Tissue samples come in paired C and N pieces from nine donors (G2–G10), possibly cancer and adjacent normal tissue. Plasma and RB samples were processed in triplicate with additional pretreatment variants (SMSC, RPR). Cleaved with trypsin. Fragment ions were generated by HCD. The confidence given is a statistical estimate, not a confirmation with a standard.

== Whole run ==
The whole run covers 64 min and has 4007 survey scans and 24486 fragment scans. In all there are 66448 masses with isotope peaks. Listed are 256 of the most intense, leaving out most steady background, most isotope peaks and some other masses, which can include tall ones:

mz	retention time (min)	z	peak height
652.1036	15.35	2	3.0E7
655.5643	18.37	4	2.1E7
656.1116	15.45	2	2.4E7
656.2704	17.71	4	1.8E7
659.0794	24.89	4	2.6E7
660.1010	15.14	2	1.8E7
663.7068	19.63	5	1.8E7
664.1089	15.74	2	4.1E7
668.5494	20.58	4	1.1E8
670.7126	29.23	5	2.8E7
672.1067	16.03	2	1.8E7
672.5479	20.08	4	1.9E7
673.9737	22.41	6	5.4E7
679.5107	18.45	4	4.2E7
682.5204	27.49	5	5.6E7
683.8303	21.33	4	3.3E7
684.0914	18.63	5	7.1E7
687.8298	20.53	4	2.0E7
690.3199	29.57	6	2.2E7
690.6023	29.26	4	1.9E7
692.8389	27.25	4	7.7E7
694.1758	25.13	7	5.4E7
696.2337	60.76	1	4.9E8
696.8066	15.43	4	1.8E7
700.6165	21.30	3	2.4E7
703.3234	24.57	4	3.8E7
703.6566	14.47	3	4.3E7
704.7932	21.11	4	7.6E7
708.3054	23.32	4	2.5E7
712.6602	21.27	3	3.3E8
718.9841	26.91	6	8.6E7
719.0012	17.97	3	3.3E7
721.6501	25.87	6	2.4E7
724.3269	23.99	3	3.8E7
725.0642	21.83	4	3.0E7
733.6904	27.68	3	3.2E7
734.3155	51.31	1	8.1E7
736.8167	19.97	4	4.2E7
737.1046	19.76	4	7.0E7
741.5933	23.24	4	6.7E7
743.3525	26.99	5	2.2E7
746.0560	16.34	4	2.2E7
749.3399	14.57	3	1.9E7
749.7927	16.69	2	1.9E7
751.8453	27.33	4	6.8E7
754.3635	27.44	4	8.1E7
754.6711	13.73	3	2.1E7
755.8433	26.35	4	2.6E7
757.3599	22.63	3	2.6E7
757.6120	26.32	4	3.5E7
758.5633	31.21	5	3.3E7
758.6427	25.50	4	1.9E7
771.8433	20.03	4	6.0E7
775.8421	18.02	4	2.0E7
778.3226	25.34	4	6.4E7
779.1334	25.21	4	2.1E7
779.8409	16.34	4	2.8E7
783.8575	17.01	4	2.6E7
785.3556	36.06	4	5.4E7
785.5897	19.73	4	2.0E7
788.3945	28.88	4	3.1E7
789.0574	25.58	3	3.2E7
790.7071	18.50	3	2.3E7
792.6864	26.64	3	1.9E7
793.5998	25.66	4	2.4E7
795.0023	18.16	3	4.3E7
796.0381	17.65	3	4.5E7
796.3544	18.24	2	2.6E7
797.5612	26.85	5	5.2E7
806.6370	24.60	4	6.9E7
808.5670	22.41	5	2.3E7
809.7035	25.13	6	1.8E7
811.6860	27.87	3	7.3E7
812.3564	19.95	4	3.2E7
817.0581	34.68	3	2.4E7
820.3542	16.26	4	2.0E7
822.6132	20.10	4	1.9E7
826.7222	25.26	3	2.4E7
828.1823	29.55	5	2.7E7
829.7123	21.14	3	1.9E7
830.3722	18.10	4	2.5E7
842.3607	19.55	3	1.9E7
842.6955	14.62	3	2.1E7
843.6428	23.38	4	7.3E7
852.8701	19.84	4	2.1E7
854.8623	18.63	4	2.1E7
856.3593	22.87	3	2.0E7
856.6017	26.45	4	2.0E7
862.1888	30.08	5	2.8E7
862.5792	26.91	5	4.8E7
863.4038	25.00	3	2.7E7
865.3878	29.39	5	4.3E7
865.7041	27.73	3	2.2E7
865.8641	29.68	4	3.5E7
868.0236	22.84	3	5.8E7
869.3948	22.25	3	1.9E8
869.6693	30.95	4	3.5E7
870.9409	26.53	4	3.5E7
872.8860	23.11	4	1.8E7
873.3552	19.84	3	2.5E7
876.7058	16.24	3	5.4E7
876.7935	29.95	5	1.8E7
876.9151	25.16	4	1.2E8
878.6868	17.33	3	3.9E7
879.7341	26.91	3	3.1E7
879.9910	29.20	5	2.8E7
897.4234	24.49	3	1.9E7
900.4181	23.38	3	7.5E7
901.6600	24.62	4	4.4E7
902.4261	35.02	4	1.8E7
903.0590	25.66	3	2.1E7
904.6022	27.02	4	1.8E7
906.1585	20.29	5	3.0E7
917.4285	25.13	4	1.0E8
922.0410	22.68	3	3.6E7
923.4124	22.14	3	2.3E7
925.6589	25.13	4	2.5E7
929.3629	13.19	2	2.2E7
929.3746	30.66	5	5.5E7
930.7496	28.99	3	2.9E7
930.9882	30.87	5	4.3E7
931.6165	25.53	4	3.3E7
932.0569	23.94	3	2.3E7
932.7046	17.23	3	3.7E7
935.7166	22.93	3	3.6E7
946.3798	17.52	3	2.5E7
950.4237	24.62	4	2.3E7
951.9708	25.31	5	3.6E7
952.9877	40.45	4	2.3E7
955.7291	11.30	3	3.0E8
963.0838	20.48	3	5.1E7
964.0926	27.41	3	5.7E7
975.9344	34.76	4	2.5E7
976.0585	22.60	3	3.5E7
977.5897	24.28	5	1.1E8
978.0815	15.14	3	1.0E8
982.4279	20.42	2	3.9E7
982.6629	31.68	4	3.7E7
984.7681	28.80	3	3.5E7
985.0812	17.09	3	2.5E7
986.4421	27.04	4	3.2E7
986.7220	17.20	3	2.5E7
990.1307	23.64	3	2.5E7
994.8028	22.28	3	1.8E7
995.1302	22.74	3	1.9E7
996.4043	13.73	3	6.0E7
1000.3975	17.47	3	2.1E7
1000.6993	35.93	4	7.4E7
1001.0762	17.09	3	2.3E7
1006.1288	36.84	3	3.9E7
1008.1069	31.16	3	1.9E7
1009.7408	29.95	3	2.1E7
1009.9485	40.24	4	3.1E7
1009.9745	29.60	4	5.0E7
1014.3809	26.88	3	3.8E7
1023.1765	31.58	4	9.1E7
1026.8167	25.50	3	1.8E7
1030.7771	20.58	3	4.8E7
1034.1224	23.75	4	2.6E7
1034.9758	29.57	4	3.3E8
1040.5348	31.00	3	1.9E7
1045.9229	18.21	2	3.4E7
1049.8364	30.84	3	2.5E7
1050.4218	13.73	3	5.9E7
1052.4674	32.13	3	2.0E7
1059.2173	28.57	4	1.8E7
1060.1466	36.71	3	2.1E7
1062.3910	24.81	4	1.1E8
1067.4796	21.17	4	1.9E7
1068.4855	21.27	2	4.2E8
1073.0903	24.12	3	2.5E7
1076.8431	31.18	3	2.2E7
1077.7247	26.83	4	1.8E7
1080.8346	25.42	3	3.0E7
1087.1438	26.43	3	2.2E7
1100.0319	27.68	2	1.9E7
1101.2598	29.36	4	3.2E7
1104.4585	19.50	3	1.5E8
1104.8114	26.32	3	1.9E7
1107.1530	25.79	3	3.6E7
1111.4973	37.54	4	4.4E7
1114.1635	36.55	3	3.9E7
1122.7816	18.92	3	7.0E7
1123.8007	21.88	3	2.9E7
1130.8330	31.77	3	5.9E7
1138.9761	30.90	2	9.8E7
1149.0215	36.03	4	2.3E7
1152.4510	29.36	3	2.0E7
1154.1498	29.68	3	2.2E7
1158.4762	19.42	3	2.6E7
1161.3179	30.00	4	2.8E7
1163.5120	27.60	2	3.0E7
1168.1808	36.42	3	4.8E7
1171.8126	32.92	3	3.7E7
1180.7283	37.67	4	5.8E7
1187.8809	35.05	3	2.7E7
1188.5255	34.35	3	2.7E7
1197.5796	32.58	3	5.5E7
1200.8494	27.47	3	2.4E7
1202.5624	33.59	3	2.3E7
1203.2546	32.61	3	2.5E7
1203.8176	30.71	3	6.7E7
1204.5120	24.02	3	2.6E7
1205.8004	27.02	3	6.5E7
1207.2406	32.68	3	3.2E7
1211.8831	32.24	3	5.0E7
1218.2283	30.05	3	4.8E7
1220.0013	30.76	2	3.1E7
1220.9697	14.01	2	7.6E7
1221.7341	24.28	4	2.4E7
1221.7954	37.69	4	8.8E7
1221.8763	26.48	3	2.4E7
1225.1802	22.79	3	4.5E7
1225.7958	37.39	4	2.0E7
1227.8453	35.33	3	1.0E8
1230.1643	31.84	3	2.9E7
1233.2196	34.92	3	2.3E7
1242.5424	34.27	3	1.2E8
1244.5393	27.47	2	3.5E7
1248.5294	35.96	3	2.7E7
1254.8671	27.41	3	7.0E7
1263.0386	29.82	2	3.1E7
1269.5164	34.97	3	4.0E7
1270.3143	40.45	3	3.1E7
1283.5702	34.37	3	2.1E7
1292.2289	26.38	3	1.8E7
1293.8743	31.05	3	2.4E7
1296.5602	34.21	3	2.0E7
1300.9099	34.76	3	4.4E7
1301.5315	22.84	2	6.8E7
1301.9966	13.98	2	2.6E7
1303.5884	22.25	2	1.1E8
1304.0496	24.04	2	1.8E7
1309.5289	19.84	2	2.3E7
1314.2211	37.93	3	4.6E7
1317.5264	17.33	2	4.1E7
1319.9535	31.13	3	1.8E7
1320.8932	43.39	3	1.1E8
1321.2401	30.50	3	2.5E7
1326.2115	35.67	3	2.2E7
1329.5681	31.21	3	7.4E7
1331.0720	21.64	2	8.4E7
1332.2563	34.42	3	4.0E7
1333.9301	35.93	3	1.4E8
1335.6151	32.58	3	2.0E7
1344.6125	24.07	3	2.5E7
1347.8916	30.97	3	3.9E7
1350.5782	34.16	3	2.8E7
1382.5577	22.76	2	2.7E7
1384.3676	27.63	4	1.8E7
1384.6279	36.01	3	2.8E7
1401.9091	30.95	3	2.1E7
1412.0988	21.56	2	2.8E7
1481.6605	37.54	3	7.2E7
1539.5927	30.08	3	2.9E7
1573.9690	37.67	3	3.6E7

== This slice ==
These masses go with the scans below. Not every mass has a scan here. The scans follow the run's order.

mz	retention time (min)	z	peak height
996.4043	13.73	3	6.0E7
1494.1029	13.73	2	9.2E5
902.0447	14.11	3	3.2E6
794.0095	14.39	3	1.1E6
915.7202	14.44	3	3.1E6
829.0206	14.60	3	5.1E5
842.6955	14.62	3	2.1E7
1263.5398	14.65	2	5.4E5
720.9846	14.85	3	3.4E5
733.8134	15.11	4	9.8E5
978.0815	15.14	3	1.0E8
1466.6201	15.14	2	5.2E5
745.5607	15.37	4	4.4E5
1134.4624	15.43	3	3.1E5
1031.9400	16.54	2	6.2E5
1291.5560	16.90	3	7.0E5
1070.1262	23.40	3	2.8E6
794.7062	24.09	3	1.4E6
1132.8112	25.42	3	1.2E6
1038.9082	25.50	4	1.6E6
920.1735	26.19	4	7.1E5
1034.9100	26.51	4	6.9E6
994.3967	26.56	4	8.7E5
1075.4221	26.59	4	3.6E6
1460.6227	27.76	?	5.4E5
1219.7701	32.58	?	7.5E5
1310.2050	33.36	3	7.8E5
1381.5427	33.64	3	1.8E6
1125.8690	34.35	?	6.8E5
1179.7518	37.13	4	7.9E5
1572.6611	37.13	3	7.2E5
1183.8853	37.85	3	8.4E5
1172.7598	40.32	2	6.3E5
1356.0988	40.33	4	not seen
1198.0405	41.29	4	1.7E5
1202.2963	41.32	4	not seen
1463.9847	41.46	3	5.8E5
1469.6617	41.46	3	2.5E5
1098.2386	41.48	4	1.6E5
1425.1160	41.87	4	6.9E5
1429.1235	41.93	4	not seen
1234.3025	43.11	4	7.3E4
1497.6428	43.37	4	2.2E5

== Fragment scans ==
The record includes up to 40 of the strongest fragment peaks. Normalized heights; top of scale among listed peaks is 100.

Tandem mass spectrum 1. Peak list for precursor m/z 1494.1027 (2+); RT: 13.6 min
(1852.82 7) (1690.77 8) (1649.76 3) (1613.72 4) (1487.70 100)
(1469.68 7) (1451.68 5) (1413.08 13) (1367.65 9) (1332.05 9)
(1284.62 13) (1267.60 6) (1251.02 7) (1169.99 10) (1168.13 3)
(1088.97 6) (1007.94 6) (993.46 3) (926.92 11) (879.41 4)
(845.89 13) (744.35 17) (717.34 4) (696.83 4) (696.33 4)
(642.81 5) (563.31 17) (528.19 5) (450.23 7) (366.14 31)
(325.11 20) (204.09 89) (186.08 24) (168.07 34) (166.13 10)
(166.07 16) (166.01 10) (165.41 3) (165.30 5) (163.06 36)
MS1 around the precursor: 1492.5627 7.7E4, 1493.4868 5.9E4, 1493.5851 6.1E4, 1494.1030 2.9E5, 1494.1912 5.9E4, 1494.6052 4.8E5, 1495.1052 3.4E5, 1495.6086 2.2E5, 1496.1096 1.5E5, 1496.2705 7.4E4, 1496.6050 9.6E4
Peptide call: YKN[+1702.5813]NSDISSTR (confidence 0.90)
What each peak is: [(168.07, "oxonium HexNAc-2H2O"), (186.08, "oxonium HexNAc-H2O"), (204.09, "oxonium HexNAc"), (366.14, "oxonium HexHexNAc"), (450.23, "y4"), (528.19, "oxonium Hex2HexNAc"), (563.31, "y5"), (642.81, "Y0(2+)"), (744.35, "Y1(2+)"), (845.89, "Y2(2+)"), (879.41, "y8"), (926.92, "Y3(2+)"), (993.46, "y9"), (1007.94, "Y4(2+)"), (1088.97, "Y5(2+)"), (1284.62, "Y0"), (1487.70, "Y1"), (1690.77, "Y2"), (1852.82, "Y3")]

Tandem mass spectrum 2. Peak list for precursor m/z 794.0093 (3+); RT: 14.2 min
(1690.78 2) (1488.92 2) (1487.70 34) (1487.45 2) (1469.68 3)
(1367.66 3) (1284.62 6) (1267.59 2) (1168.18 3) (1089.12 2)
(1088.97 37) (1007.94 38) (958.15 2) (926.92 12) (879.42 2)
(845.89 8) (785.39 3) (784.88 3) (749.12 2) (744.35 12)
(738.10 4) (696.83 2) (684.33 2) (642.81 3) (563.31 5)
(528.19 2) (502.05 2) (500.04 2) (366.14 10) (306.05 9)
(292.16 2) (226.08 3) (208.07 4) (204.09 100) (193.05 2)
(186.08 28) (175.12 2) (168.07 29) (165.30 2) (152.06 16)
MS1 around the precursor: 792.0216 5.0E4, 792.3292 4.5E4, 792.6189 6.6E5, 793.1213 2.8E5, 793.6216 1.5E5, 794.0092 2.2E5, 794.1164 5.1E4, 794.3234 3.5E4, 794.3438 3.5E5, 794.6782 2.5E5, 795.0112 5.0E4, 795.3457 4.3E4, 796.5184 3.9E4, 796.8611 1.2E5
Peptide call: YKN[+1095.3966]NSDISSTR (confidence 0.90)
What each peak is: [(168.07, "oxonium HexNAc-2H2O"), (175.12, "y1"), (186.08, "oxonium HexNAc-H2O"), (204.09, "oxonium HexNAc"), (292.16, "b2"), (366.14, "oxonium HexHexNAc"), (528.19, "oxonium Hex2HexNAc"), (563.31, "y5"), (642.81, "Y0(2+)"), (744.35, "Y1(2+)"), (845.89, "Y2(2+)"), (879.42, "y8"), (926.92, "Y3(2+)"), (1007.94, "Y4(2+)"), (1088.97, "Y5(2+)"), (1284.62, "Y0"), (1487.70, "Y1"), (1690.78, "Y2")]

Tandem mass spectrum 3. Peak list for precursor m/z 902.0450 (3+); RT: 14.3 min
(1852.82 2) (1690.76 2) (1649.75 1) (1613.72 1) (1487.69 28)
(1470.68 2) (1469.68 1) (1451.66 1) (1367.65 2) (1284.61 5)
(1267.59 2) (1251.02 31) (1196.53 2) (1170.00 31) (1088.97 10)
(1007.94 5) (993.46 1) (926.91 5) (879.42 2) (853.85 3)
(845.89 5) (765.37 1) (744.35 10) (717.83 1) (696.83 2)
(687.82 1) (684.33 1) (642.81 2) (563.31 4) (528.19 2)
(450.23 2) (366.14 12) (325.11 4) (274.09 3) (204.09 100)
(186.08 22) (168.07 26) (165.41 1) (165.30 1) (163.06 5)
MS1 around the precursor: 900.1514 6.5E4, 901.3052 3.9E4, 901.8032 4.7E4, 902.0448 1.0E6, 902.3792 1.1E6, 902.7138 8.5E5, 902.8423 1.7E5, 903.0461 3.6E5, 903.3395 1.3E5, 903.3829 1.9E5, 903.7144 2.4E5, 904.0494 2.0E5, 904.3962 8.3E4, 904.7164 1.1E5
Peptide call: YKN[+1419.5022]NSDISSTR (confidence 0.90)
What each peak is: [(168.07, "oxonium HexNAc-2H2O"), (186.08, "oxonium HexNAc-H2O"), (204.09, "oxonium HexNAc"), (366.14, "oxonium HexHexNAc"), (450.23, "y4"), (528.19, "oxonium Hex2HexNAc"), (563.31, "y5"), (642.81, "Y0(2+)"), (744.35, "Y1(2+)"), (765.37, "y7"), (845.89, "Y2(2+)"), (879.42, "y8"), (926.91, "Y3(2+)"), (993.46, "y9"), (1007.94, "Y4(2+)"), (1088.97, "Y5(2+)"), (1284.61, "Y0"), (1487.69, "Y1"), (1690.76, "Y2"), (1852.82, "Y3")]

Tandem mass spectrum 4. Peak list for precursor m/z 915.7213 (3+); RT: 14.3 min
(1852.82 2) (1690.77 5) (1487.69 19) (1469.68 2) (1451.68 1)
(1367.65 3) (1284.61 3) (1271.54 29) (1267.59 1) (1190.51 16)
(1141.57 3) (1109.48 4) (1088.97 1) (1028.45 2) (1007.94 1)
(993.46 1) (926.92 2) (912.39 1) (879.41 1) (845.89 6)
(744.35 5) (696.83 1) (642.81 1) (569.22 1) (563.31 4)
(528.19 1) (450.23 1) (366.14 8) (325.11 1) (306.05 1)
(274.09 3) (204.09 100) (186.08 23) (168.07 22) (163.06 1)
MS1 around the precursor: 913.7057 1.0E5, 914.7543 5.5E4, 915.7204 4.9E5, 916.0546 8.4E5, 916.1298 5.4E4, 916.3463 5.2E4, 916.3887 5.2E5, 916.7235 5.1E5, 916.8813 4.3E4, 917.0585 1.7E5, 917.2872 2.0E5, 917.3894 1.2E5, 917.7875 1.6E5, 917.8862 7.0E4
Peptide call: YKN[+1460.5288]NSDISSTR (confidence 0.90)
What each peak is: [(168.07, "oxonium HexNAc-2H2O"), (186.08, "oxonium HexNAc-H2O"), (204.09, "oxonium HexNAc"), (366.14, "oxonium HexHexNAc"), (450.23, "y4"), (528.19, "oxonium Hex2HexNAc"), (563.31, "y5"), (642.81, "Y0(2+)"), (744.35, "Y1(2+)"), (845.89, "Y2(2+)"), (879.41, "y8"), (926.92, "Y3(2+)"), (993.46, "y9"), (1007.94, "Y4(2+)"), (1088.97, "Y5(2+)"), (1284.61, "Y0"), (1487.69, "Y1"), (1690.77, "Y2"), (1852.82, "Y3")]

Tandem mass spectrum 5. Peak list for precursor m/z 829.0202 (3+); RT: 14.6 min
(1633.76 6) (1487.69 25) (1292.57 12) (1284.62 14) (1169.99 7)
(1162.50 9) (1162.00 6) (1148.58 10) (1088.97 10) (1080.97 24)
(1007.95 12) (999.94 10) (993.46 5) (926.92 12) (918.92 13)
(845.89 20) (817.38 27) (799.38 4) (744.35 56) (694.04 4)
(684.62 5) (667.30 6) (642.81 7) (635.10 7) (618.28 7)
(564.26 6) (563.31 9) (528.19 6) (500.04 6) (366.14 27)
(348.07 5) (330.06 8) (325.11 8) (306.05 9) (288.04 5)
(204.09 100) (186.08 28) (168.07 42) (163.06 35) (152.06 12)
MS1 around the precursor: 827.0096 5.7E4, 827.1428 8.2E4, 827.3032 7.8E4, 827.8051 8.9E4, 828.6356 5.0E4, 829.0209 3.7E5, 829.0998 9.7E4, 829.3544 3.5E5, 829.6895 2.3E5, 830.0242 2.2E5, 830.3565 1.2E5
Peptide call: YKN[+1200.4280]NSDISSTR (confidence 0.90)
What each peak is: [(168.07, "oxonium HexNAc-2H2O"), (186.08, "oxonium HexNAc-H2O"), (204.09, "oxonium HexNAc"), (366.14, "oxonium HexHexNAc"), (528.19, "oxonium Hex2HexNAc"), (563.31, "y5"), (564.26, "Y2(3+)"), (618.28, "Y3(3+)"), (642.81, "Y0(2+)"), (744.35, "Y1(2+)"), (817.38, "b7-H2O"), (845.89, "Y2(2+)"), (918.92, "Y2+Fuc(2+)"), (926.92, "Y3(2+)"), (993.46, "y9"), (1007.95, "Y4(2+)"), (1088.97, "Y5(2+)"), (1284.62, "Y0"), (1487.69, "Y1"), (1633.76, "Y1+Fuc")]

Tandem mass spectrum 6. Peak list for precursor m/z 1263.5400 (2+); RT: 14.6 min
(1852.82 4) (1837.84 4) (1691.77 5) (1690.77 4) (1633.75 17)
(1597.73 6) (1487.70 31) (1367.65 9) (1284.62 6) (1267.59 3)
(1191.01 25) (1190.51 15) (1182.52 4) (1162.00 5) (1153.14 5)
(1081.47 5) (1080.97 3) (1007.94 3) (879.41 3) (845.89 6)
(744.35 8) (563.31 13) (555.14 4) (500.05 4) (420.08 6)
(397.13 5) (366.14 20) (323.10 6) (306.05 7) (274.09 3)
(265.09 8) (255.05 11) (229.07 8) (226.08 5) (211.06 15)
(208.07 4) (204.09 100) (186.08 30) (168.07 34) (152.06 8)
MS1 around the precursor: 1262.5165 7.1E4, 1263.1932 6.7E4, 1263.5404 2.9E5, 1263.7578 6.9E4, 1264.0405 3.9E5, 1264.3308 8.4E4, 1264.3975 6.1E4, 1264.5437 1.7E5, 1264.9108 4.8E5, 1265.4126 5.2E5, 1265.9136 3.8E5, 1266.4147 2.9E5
Peptide call: YKN[+1241.4545]NSDISSTR (confidence 0.90)
What each peak is: [(168.07, "oxonium HexNAc-2H2O"), (186.08, "oxonium HexNAc-H2O"), (204.09, "oxonium HexNAc"), (366.14, "oxonium HexHexNAc"), (563.31, "y5"), (744.35, "Y1(2+)"), (845.89, "Y2(2+)"), (879.41, "y8"), (1007.94, "Y4(2+)"), (1284.62, "Y0"), (1487.70, "Y1"), (1633.75, "Y1+Fuc"), (1690.77, "Y2"), (1691.77, "Y2 13C"), (1852.82, "Y3")]

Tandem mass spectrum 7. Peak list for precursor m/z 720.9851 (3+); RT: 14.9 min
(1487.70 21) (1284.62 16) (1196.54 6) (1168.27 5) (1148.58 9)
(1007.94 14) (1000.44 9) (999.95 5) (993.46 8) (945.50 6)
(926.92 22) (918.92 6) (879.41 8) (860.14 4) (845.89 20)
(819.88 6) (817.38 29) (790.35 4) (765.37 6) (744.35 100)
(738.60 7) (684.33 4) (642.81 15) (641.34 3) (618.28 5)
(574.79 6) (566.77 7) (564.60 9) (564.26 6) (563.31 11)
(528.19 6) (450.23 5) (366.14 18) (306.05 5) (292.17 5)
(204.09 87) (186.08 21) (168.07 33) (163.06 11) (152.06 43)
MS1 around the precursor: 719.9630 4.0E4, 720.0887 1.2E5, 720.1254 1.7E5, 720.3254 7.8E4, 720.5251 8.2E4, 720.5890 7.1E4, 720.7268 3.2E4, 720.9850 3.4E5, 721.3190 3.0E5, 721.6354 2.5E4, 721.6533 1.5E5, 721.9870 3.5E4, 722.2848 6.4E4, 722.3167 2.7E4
Peptide call: YKN[+876.3223]NSDISSTR (confidence 0.90)
What each peak is: [(168.07, "oxonium HexNAc-2H2O"), (186.08, "oxonium HexNAc-H2O"), (204.09, "oxonium HexNAc"), (292.17, "b2"), (366.14, "oxonium HexHexNAc"), (450.23, "y4"), (528.19, "oxonium Hex2HexNAc"), (563.31, "y5"), (564.26, "Y2(3+)"), (564.60, "Y2(3+) 13C"), (618.28, "Y3(3+)"), (642.81, "Y0(2+)"), (744.35, "Y1(2+)"), (765.37, "y7"), (817.38, "b7-H2O"), (845.89, "Y2(2+)"), (879.41, "y8"), (918.92, "Y2+Fuc(2+)"), (926.92, "Y3(2+)"), (993.46, "y9"), (1007.94, "Y4(2+)"), (1284.62, "Y0"), (1487.70, "Y1")]

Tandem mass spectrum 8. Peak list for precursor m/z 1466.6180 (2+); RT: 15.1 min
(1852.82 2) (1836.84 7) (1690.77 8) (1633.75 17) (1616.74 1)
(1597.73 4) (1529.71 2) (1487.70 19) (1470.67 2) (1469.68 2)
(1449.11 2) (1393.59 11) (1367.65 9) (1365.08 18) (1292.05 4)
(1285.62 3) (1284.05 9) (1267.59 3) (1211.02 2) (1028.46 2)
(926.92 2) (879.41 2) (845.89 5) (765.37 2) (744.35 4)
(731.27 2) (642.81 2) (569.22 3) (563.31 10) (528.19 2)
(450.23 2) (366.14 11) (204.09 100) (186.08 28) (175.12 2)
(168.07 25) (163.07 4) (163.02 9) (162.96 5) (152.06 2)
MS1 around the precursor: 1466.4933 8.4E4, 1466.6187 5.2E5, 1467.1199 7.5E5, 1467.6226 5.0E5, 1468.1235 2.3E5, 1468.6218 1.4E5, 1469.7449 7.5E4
Peptide call: YKN[+1647.6132]NSDISSTR (confidence 0.90)
What each peak is: [(168.07, "oxonium HexNAc-2H2O"), (175.12, "y1"), (186.08, "oxonium HexNAc-H2O"), (204.09, "oxonium HexNAc"), (366.14, "oxonium HexHexNAc"), (450.23, "y4"), (528.19, "oxonium Hex2HexNAc"), (563.31, "y5"), (642.81, "Y0(2+)"), (744.35, "Y1(2+)"), (765.37, "y7"), (845.89, "Y2(2+)"), (879.41, "y8"), (926.92, "Y3(2+)"), (1487.70, "Y1"), (1633.75, "Y1+Fuc"), (1690.77, "Y2"), (1836.84, "Y2+Fuc"), (1852.82, "Y3")]

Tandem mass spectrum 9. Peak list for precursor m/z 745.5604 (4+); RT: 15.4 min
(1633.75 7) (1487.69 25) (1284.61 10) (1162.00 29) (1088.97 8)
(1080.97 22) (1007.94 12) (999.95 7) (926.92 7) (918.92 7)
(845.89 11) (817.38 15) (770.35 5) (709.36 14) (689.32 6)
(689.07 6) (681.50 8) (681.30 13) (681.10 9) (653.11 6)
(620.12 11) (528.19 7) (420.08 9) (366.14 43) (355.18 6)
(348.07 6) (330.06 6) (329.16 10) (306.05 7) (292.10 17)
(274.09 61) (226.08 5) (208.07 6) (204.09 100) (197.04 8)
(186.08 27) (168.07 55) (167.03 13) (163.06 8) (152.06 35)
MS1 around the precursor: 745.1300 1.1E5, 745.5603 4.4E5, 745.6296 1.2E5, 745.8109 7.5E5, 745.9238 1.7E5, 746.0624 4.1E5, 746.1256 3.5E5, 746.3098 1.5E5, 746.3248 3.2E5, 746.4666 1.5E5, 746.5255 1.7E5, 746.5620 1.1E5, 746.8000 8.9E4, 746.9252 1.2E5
Peptide call: none found

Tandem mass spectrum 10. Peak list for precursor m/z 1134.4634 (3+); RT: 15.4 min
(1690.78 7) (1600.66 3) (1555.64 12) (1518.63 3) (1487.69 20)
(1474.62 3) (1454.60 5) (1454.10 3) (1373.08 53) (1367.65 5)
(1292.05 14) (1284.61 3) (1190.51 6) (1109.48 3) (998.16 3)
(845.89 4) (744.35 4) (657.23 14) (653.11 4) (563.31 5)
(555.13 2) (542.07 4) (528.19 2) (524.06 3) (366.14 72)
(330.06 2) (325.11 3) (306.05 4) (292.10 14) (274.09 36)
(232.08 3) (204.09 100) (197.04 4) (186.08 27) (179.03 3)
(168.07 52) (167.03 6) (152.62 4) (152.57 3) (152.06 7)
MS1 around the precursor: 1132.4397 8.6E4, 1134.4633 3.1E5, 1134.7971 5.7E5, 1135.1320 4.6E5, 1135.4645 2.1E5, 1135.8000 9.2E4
Peptide call: unidentified

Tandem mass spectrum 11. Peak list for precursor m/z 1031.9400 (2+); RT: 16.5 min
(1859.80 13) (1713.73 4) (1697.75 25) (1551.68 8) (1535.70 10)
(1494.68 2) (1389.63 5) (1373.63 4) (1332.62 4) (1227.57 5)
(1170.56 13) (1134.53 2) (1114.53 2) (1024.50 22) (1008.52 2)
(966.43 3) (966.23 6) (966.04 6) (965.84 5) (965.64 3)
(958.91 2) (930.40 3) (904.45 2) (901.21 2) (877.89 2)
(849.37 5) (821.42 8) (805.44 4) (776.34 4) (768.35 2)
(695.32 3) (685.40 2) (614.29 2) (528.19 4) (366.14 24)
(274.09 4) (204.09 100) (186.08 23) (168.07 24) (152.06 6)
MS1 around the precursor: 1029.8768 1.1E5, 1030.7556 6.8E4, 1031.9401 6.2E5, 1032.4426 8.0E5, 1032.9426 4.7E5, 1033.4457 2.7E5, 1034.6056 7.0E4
Peptide call: not identified

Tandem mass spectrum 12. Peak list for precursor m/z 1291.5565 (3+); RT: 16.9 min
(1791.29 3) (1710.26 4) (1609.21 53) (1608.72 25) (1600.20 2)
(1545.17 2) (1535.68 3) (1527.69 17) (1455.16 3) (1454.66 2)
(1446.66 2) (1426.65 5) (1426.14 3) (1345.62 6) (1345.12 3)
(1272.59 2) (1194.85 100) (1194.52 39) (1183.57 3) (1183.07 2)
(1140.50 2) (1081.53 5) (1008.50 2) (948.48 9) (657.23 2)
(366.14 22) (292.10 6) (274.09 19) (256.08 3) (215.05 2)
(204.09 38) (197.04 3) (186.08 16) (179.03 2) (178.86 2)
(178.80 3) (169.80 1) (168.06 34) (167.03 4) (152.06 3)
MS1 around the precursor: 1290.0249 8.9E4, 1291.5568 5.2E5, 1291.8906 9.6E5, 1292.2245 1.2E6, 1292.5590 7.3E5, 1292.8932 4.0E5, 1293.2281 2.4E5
Peptide call: no confident match

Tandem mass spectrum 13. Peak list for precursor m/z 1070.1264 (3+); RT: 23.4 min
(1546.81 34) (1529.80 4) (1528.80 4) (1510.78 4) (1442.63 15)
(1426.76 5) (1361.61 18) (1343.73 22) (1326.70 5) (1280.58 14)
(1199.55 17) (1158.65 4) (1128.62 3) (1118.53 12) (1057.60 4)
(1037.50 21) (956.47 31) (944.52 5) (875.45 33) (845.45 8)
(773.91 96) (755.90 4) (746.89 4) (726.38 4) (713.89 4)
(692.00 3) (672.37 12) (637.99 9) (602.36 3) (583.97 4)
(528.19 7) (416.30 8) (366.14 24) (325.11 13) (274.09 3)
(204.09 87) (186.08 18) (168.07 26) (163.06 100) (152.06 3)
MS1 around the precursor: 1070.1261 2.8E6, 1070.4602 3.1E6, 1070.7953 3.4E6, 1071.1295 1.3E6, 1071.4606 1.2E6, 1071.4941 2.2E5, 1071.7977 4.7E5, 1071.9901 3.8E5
Peptide call: N[+1864.6342]ATLVNEADKLR (confidence 0.90)
What each peak is: [(168.07, "oxonium HexNAc-2H2O"), (186.08, "oxonium HexNAc-H2O"), (204.09, "oxonium HexNAc"), (366.14, "oxonium HexHexNAc"), (416.30, "y3"), (528.19, "oxonium Hex2HexNAc"), (583.97, "Y2(3+)"), (602.36, "y5"), (637.99, "Y3(3+)"), (672.37, "Y0(2+)"), (692.00, "Y4(3+)"), (773.91, "Y1(2+)"), (845.45, "y7"), (875.45, "Y2(2+)"), (944.52, "y8"), (956.47, "Y3(2+)"), (1037.50, "Y4(2+)"), (1057.60, "y9"), (1118.53, "Y5(2+)"), (1158.65, "y10"), (1343.73, "Y0"), (1546.81, "Y1")]

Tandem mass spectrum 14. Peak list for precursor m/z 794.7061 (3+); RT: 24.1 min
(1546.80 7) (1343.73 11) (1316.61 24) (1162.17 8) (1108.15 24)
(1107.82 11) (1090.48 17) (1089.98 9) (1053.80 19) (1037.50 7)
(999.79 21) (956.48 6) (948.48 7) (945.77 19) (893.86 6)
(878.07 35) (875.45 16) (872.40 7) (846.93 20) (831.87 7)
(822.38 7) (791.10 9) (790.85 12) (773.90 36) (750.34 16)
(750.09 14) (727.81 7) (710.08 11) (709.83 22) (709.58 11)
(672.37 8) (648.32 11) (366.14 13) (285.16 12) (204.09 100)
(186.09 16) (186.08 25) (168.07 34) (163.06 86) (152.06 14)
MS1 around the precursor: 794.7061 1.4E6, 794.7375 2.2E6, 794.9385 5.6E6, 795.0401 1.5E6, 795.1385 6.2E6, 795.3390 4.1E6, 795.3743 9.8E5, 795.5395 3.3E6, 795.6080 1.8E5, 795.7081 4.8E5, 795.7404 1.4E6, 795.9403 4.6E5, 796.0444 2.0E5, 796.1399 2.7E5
Peptide call: not identified

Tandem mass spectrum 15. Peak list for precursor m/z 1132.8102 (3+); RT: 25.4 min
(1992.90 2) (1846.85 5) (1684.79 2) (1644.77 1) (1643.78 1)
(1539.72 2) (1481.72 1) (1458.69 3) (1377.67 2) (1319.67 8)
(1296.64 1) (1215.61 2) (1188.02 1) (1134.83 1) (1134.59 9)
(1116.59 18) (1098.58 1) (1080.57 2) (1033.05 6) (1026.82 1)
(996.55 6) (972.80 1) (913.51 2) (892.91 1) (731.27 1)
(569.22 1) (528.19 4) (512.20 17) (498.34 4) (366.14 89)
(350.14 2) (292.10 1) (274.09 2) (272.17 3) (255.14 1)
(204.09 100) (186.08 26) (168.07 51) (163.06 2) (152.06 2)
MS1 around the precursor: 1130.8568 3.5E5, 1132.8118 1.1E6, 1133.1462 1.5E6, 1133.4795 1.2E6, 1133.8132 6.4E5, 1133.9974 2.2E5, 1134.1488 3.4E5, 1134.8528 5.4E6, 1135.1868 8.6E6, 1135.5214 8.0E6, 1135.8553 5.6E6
Peptide call: NVSDIIPR carrying about 2483 Da of N-glycan of unsettled composition (confidence 0.90)
What each peak is: [(168.07, "oxonium HexNAc-2H2O"), (186.08, "oxonium HexNAc-H2O"), (204.09, "oxonium HexNAc"), (255.14, "y2-NH3"), (272.17, "y2"), (366.14, "oxonium HexHexNAc"), (498.34, "y4"), (512.20, "oxonium HexHexNAcFuc"), (528.19, "oxonium Hex2HexNAc"), (913.51, "Y0"), (1116.59, "Y1"), (1319.67, "Y2"), (1481.72, "Y3"), (1643.78, "Y4"), (1644.77, "Y4 13C")]

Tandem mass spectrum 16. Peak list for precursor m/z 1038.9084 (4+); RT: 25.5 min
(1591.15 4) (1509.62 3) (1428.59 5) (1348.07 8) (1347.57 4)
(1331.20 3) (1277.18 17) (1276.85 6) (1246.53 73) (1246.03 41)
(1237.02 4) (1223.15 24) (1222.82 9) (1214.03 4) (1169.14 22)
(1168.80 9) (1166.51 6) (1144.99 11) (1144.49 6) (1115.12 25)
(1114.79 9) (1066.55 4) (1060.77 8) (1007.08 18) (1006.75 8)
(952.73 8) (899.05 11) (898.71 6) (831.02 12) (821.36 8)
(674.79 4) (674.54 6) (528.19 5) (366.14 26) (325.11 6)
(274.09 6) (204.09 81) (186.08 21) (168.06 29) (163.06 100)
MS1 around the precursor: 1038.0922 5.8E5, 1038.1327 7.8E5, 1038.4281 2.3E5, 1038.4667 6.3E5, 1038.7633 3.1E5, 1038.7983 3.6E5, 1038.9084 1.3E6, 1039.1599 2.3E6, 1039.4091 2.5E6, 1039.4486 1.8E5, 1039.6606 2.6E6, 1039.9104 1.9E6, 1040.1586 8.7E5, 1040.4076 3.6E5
Peptide call: not identified

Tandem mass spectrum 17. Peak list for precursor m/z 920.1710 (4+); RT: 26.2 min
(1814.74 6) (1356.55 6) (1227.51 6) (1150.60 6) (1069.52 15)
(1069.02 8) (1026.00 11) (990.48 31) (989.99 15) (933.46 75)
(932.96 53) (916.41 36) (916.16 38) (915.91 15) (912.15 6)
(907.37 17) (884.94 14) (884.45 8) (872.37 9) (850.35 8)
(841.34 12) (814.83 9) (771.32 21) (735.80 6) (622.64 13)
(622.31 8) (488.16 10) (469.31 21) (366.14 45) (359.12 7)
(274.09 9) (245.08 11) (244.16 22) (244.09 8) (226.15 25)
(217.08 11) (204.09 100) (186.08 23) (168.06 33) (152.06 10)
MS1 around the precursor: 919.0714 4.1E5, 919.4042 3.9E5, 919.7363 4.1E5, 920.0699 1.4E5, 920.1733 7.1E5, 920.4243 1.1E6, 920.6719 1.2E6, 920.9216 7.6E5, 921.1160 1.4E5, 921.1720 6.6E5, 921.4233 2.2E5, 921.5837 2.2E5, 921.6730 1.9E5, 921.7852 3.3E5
Peptide call: DENEVERPEEENASANPPSGIEDETAENGVPKPK (confidence 0.90)
What each peak is: [(217.08, "a2"), (226.15, "y2-H2O"), (244.16, "y2"), (245.08, "b2"), (359.12, "b3"), (469.31, "y4"), (488.16, "b4"), (622.31, "y18(3+)"), (622.64, "y18(3+) 13C"), (735.80, "b12(2+)"), (771.32, "b13(2+)"), (814.83, "b14(2+)"), (841.34, "b15-H2O(2+)"), (850.35, "b15(2+)"), (872.37, "b7"), (907.37, "b16(2+)"), (915.91, "precursor-NH3(4+)"), (916.16, "precursor-NH3(4+) 13C"), (916.41, "precursor-NH3(4+) 13C2"), (932.96, "y18(2+)"), (933.46, "y18(2+) 13C"), (989.99, "y19(2+)"), (990.48, "y19(2+) 13C"), (1069.02, "y21(2+)"), (1069.52, "y21(2+) 13C"), (1227.51, "b10"), (1356.55, "b11")]

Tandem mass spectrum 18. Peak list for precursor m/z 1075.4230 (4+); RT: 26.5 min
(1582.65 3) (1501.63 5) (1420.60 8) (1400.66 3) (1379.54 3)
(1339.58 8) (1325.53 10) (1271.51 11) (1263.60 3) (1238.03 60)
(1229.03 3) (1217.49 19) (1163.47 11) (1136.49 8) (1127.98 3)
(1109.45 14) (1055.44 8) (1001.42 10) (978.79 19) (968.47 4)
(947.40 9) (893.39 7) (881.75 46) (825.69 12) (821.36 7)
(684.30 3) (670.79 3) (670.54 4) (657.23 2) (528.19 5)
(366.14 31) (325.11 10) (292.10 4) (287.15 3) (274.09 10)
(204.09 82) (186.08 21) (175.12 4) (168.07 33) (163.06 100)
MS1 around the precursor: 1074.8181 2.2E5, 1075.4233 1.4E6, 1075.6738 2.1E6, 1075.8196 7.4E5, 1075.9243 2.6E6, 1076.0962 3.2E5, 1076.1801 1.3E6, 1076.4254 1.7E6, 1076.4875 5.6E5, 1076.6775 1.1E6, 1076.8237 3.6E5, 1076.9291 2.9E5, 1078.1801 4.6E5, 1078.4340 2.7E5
Peptide call: MYNC[+57.0215]TTTHTLLDHC[+57.0215]TFEK carrying about 2027 Da of N-glycan of unsettled composition (confidence 0.90)
What each peak is: [(168.07, "oxonium HexNAc-2H2O"), (186.08, "oxonium HexNAc-H2O"), (204.09, "oxonium HexNAc"), (366.14, "oxonium HexHexNAc"), (528.19, "oxonium Hex2HexNAc"), (684.30, "y5"), (821.36, "y6"), (825.69, "Y1(3+)"), (893.39, "Y2(3+)"), (947.40, "Y3(3+)"), (1001.42, "Y4(3+)"), (1055.44, "Y5(3+)"), (1136.49, "Y0(2+)"), (1238.03, "Y1(2+)"), (1263.60, "y10"), (1339.58, "Y2(2+)"), (1400.66, "y11"), (1420.60, "Y3(2+)"), (1501.63, "Y4(2+)"), (1582.65, "Y5(2+)")]

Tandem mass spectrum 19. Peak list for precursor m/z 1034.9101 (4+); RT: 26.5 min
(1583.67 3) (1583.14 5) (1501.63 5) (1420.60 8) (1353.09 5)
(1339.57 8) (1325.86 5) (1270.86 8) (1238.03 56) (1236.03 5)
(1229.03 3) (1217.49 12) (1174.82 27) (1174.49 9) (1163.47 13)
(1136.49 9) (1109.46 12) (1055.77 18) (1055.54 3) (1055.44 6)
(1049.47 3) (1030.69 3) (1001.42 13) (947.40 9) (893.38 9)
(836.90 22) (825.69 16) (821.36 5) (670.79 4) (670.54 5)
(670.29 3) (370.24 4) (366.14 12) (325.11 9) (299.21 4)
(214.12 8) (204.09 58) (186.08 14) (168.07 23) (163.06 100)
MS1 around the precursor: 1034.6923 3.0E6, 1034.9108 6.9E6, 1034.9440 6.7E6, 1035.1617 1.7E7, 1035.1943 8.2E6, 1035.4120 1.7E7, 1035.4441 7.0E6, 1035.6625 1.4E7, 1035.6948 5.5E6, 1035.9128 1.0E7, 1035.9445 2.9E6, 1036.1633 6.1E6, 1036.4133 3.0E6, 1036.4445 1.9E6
Peptide call: unassigned

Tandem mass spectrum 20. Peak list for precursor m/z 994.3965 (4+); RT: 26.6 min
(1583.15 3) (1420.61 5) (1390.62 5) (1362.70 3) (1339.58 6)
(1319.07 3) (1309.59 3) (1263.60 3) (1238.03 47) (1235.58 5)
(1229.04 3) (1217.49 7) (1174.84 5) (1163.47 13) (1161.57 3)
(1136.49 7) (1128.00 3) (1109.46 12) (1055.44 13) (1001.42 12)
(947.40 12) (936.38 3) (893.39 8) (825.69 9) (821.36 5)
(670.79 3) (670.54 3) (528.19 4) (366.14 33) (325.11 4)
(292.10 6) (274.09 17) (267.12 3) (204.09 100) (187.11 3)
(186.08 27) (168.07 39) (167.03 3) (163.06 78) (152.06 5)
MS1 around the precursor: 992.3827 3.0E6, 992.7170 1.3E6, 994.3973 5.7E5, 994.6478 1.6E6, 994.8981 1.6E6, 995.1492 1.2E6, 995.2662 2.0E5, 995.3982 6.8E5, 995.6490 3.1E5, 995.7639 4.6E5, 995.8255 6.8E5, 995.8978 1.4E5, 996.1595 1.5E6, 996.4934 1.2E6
Peptide call: unknown

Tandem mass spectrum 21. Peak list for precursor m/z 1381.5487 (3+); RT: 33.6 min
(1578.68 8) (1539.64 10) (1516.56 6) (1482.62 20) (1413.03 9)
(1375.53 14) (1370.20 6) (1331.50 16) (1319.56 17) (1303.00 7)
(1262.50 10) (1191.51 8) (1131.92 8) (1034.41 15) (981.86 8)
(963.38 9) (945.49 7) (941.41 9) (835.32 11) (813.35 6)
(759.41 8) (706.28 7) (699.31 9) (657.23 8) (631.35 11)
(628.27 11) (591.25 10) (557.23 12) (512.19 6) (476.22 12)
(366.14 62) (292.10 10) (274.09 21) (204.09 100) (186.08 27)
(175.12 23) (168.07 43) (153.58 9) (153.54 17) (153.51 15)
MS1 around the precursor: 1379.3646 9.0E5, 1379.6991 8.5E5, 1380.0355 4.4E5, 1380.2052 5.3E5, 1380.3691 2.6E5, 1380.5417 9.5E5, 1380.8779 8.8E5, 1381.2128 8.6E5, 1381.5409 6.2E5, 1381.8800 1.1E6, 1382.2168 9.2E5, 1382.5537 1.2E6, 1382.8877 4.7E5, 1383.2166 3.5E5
Peptide call: [+42.0106]-VDYHAANQSYQYGPSSAGNGAGGGGSMGDYM[+15.9949]AQEDDWDR (confidence 0.85)
What each peak is: [(175.12, "y1"), (476.22, "y3"), (557.23, "b4"), (591.25, "y4"), (628.27, "b5"), (699.31, "b6"), (706.28, "y5"), (813.35, "b7"), (835.32, "y6"), (941.41, "b8"), (963.38, "y7"), (981.86, "y18(2+)"), (1034.41, "y8"), (1191.51, "b10"), (1319.56, "b11"), (1375.53, "precursor-H2O(3+)"), (1482.62, "b12"), (1516.56, "y12"), (1539.64, "b13")]

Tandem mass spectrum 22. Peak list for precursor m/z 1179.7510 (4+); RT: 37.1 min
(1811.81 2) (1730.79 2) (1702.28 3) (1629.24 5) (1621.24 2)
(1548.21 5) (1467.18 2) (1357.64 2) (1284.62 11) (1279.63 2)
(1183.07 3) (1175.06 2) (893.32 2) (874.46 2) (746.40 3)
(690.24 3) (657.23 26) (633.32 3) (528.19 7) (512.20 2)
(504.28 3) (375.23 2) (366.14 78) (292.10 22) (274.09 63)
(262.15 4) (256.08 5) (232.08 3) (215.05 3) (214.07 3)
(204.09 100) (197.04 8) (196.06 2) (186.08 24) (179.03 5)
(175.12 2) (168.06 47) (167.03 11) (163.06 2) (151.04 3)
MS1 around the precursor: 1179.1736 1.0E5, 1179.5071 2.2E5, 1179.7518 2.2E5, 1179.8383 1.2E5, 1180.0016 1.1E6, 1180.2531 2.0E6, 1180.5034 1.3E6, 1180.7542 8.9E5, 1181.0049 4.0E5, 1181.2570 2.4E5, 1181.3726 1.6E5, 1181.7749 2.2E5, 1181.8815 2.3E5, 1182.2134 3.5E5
Peptide call: AALAAFNAQNN[+2350.8304]GSNFQLEEISR (confidence 0.90)
What each peak is: [(168.06, "oxonium HexNAc-2H2O"), (175.12, "y1"), (186.08, "oxonium HexNAc-H2O"), (204.09, "oxonium HexNAc"), (262.15, "y2"), (274.09, "oxonium NeuAc-H2O"), (292.10, "oxonium NeuAc"), (366.14, "oxonium HexHexNAc"), (375.23, "y3"), (504.28, "y4"), (512.20, "oxonium HexHexNAcFuc"), (528.19, "oxonium Hex2HexNAc"), (633.32, "y5"), (657.23, "oxonium HexHexNAcNeuAc"), (746.40, "y6"), (874.46, "y7"), (1183.07, "Y0(2+)"), (1279.63, "y11"), (1284.62, "Y1(2+)"), (1357.64, "Y1+Fuc(2+)"), (1467.18, "Y3(2+)"), (1548.21, "Y4(2+)"), (1629.24, "Y5(2+)")]

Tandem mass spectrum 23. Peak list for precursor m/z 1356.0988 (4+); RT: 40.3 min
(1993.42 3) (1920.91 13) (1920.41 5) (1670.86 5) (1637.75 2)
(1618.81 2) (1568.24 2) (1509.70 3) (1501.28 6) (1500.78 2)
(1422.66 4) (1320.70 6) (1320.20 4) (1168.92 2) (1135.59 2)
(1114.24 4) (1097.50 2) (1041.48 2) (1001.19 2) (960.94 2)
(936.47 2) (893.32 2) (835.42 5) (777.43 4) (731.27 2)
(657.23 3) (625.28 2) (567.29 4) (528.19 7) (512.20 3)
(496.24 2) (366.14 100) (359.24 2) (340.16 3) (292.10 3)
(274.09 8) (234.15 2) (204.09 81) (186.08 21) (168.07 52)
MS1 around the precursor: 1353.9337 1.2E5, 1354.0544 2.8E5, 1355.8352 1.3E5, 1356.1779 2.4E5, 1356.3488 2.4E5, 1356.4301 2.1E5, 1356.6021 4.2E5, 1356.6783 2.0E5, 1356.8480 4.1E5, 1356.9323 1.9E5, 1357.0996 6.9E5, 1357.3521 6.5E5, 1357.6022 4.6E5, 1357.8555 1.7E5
Peptide call: no confident match

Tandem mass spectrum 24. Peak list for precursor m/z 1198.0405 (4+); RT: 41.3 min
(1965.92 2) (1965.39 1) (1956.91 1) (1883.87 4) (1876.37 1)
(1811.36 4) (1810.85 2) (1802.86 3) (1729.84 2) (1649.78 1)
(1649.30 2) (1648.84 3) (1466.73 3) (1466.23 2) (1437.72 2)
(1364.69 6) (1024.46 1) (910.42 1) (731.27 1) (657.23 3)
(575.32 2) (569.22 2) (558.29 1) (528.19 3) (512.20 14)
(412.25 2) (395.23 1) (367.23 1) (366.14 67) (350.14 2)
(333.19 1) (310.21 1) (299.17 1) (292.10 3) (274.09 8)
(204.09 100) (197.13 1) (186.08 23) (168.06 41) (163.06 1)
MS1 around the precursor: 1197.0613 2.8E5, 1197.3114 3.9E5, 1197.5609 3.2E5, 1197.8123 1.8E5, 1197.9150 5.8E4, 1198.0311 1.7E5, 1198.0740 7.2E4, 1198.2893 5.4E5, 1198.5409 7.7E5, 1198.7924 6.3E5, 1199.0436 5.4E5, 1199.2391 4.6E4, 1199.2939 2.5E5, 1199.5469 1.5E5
Peptide call: no reliable match

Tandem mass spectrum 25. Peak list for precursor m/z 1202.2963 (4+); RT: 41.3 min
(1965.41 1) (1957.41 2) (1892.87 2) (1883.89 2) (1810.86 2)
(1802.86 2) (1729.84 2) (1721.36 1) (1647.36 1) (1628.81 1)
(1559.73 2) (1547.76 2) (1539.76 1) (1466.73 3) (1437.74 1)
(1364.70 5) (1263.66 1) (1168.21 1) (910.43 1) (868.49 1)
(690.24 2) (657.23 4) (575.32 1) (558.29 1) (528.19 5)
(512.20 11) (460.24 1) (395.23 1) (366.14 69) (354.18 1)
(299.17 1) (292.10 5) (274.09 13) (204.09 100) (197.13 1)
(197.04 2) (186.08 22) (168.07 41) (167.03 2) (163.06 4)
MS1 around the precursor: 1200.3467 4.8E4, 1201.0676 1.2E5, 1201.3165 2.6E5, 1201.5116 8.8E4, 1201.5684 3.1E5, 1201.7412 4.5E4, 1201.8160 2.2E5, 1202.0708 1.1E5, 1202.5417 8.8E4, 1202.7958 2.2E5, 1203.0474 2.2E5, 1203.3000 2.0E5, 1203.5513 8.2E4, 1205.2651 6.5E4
Peptide call: no reliable match

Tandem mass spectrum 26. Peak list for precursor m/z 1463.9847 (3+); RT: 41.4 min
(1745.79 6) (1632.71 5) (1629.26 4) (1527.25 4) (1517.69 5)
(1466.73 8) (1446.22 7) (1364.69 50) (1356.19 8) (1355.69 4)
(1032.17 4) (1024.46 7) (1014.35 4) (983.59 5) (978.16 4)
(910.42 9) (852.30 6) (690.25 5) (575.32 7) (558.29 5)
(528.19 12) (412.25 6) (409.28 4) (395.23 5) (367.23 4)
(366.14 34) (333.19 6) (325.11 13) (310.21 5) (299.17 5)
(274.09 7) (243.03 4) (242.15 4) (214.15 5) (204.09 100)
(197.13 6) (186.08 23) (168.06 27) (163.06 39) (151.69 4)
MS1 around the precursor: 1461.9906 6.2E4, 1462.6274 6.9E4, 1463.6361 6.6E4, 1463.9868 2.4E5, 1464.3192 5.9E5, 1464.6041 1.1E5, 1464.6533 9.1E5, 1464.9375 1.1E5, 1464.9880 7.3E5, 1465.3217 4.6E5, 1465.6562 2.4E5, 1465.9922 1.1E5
Peptide call: none found

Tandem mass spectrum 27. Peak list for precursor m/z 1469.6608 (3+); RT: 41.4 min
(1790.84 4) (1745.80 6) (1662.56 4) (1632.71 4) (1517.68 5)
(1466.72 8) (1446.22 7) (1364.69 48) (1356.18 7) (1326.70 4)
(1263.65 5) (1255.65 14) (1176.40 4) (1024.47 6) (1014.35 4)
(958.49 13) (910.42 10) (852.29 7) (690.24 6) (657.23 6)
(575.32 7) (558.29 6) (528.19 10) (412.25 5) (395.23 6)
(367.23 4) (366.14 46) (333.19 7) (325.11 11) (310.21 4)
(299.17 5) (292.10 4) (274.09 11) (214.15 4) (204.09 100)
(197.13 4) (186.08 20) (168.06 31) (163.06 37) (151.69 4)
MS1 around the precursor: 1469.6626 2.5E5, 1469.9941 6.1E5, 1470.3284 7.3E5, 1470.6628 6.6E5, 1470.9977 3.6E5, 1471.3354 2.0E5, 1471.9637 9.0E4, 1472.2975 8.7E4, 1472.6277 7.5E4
Peptide call: not identified

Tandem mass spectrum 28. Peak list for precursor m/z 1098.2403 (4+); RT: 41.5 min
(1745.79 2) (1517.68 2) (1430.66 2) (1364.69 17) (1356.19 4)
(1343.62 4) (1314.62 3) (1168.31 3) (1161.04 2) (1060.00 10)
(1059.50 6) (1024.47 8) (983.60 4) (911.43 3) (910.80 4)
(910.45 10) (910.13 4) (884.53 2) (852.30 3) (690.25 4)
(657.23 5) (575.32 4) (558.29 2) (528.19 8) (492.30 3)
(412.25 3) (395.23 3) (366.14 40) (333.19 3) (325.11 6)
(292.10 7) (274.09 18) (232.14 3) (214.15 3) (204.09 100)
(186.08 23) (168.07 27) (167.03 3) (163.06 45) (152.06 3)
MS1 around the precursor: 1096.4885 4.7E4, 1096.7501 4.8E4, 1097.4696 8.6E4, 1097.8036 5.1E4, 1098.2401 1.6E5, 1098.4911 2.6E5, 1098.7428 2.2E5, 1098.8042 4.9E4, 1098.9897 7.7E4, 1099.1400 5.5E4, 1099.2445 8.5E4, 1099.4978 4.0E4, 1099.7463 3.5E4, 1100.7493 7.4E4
Peptide call: no peptide assigned

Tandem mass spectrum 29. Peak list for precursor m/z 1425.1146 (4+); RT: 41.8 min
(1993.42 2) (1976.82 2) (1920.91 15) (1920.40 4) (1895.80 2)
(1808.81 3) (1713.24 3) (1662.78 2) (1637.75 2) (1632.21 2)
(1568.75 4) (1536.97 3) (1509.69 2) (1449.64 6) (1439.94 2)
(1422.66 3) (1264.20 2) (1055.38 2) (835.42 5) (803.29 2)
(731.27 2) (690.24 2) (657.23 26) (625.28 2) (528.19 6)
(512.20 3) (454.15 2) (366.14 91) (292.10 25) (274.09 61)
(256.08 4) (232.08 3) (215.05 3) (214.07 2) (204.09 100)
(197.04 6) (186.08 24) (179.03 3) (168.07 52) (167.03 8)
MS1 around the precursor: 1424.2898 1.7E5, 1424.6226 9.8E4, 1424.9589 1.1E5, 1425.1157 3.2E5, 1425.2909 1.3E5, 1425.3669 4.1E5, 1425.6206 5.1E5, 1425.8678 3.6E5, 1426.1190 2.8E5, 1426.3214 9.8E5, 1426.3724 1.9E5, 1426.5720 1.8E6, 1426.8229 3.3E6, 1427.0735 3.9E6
Peptide call: unidentified

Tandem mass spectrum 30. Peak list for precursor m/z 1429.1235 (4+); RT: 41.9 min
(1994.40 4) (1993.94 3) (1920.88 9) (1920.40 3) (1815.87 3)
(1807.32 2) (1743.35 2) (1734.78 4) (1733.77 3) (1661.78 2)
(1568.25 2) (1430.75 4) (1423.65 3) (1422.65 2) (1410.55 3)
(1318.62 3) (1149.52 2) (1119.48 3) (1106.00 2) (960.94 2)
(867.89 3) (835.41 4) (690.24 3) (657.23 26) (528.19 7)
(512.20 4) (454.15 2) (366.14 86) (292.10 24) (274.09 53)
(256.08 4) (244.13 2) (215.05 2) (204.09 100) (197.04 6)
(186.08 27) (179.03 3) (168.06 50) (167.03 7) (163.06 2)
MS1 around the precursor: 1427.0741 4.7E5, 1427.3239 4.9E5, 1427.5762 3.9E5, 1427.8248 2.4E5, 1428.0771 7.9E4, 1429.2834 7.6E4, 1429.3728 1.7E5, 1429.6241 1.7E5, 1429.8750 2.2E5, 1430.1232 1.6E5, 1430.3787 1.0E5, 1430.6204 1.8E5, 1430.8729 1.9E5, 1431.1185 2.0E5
Peptide call: no confident match

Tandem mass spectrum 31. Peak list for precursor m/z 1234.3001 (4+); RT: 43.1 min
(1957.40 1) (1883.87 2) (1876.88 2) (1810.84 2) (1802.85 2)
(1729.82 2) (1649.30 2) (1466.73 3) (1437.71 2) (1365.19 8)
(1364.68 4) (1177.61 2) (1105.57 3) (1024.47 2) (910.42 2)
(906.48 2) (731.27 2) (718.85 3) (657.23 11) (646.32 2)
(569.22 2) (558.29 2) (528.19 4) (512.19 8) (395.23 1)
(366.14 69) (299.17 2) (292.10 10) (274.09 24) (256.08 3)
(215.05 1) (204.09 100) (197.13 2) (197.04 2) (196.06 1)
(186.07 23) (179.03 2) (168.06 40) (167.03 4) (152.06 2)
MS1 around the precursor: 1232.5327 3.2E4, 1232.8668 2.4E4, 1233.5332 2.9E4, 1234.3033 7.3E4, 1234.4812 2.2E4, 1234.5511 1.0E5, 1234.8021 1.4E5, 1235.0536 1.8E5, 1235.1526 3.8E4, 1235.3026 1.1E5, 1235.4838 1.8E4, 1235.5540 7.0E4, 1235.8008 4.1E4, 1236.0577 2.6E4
Peptide call: none found

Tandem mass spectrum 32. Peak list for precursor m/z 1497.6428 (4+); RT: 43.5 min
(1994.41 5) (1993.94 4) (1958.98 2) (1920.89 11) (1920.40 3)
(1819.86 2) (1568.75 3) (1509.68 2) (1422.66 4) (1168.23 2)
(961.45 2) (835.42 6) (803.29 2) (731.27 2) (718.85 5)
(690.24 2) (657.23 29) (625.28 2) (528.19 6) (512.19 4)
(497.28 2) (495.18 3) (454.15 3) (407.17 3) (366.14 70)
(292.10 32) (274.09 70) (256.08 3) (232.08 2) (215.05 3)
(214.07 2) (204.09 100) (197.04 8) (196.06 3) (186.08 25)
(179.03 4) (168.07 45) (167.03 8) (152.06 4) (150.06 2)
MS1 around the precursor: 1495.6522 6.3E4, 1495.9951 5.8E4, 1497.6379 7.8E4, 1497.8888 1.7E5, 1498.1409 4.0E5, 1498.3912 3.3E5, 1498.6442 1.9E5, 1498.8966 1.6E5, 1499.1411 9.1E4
Peptide call: none found

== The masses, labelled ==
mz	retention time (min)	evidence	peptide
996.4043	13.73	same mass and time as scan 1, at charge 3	YKN[+1702.5813]NSDISSTR
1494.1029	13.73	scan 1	YKN[+1702.5813]NSDISSTR
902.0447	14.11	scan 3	YKN[+1419.5022]NSDISSTR
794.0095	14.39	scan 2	YKN[+1095.3966]NSDISSTR
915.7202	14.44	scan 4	YKN[+1460.5288]NSDISSTR
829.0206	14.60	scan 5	YKN[+1200.4280]NSDISSTR
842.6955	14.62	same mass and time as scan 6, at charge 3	YKN[+1241.4545]NSDISSTR
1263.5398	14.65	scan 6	YKN[+1241.4545]NSDISSTR
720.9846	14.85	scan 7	YKN[+876.3223]NSDISSTR
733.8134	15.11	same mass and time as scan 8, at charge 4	YKN[+1647.6132]NSDISSTR
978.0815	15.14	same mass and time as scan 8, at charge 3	YKN[+1647.6132]NSDISSTR
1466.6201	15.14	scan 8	YKN[+1647.6132]NSDISSTR
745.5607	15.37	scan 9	unassigned
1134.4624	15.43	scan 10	unassigned
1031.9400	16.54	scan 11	unassigned
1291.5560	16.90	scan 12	unassigned
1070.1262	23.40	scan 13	N[+1864.6342]ATLVNEADKLR
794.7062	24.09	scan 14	unassigned
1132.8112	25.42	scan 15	NVSDIIPR, glycosylated (about 2483 Da of glycan, composition uncertain)
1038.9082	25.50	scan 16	unassigned
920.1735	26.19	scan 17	DENEVERPEEENASANPPSGIEDETAENGVPKPK
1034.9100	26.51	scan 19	unassigned
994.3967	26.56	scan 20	unassigned
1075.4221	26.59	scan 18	MYNC[+57.0215]TTTHTLLDHC[+57.0215]TFEK plus an N-glycan near 2027 Da; its composition is open
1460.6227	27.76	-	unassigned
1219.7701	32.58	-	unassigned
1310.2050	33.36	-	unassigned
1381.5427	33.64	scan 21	[+42.0106]-VDYHAANQSYQYGPSSAGNGAGGGGSMGDYM[+15.9949]AQEDDWDR
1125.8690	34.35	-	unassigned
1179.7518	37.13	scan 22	AALAAFNAQNN[+2350.8304]GSNFQLEEISR
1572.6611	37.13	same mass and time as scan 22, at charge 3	AALAAFNAQNN[+2350.8304]GSNFQLEEISR
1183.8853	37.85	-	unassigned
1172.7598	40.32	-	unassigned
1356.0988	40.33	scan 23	unassigned
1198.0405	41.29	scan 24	unassigned
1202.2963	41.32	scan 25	unassigned
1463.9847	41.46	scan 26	unassigned
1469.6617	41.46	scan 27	unassigned
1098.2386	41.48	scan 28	unassigned
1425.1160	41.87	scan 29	unassigned
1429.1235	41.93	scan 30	unassigned
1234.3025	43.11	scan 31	unassigned
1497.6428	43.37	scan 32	unassigned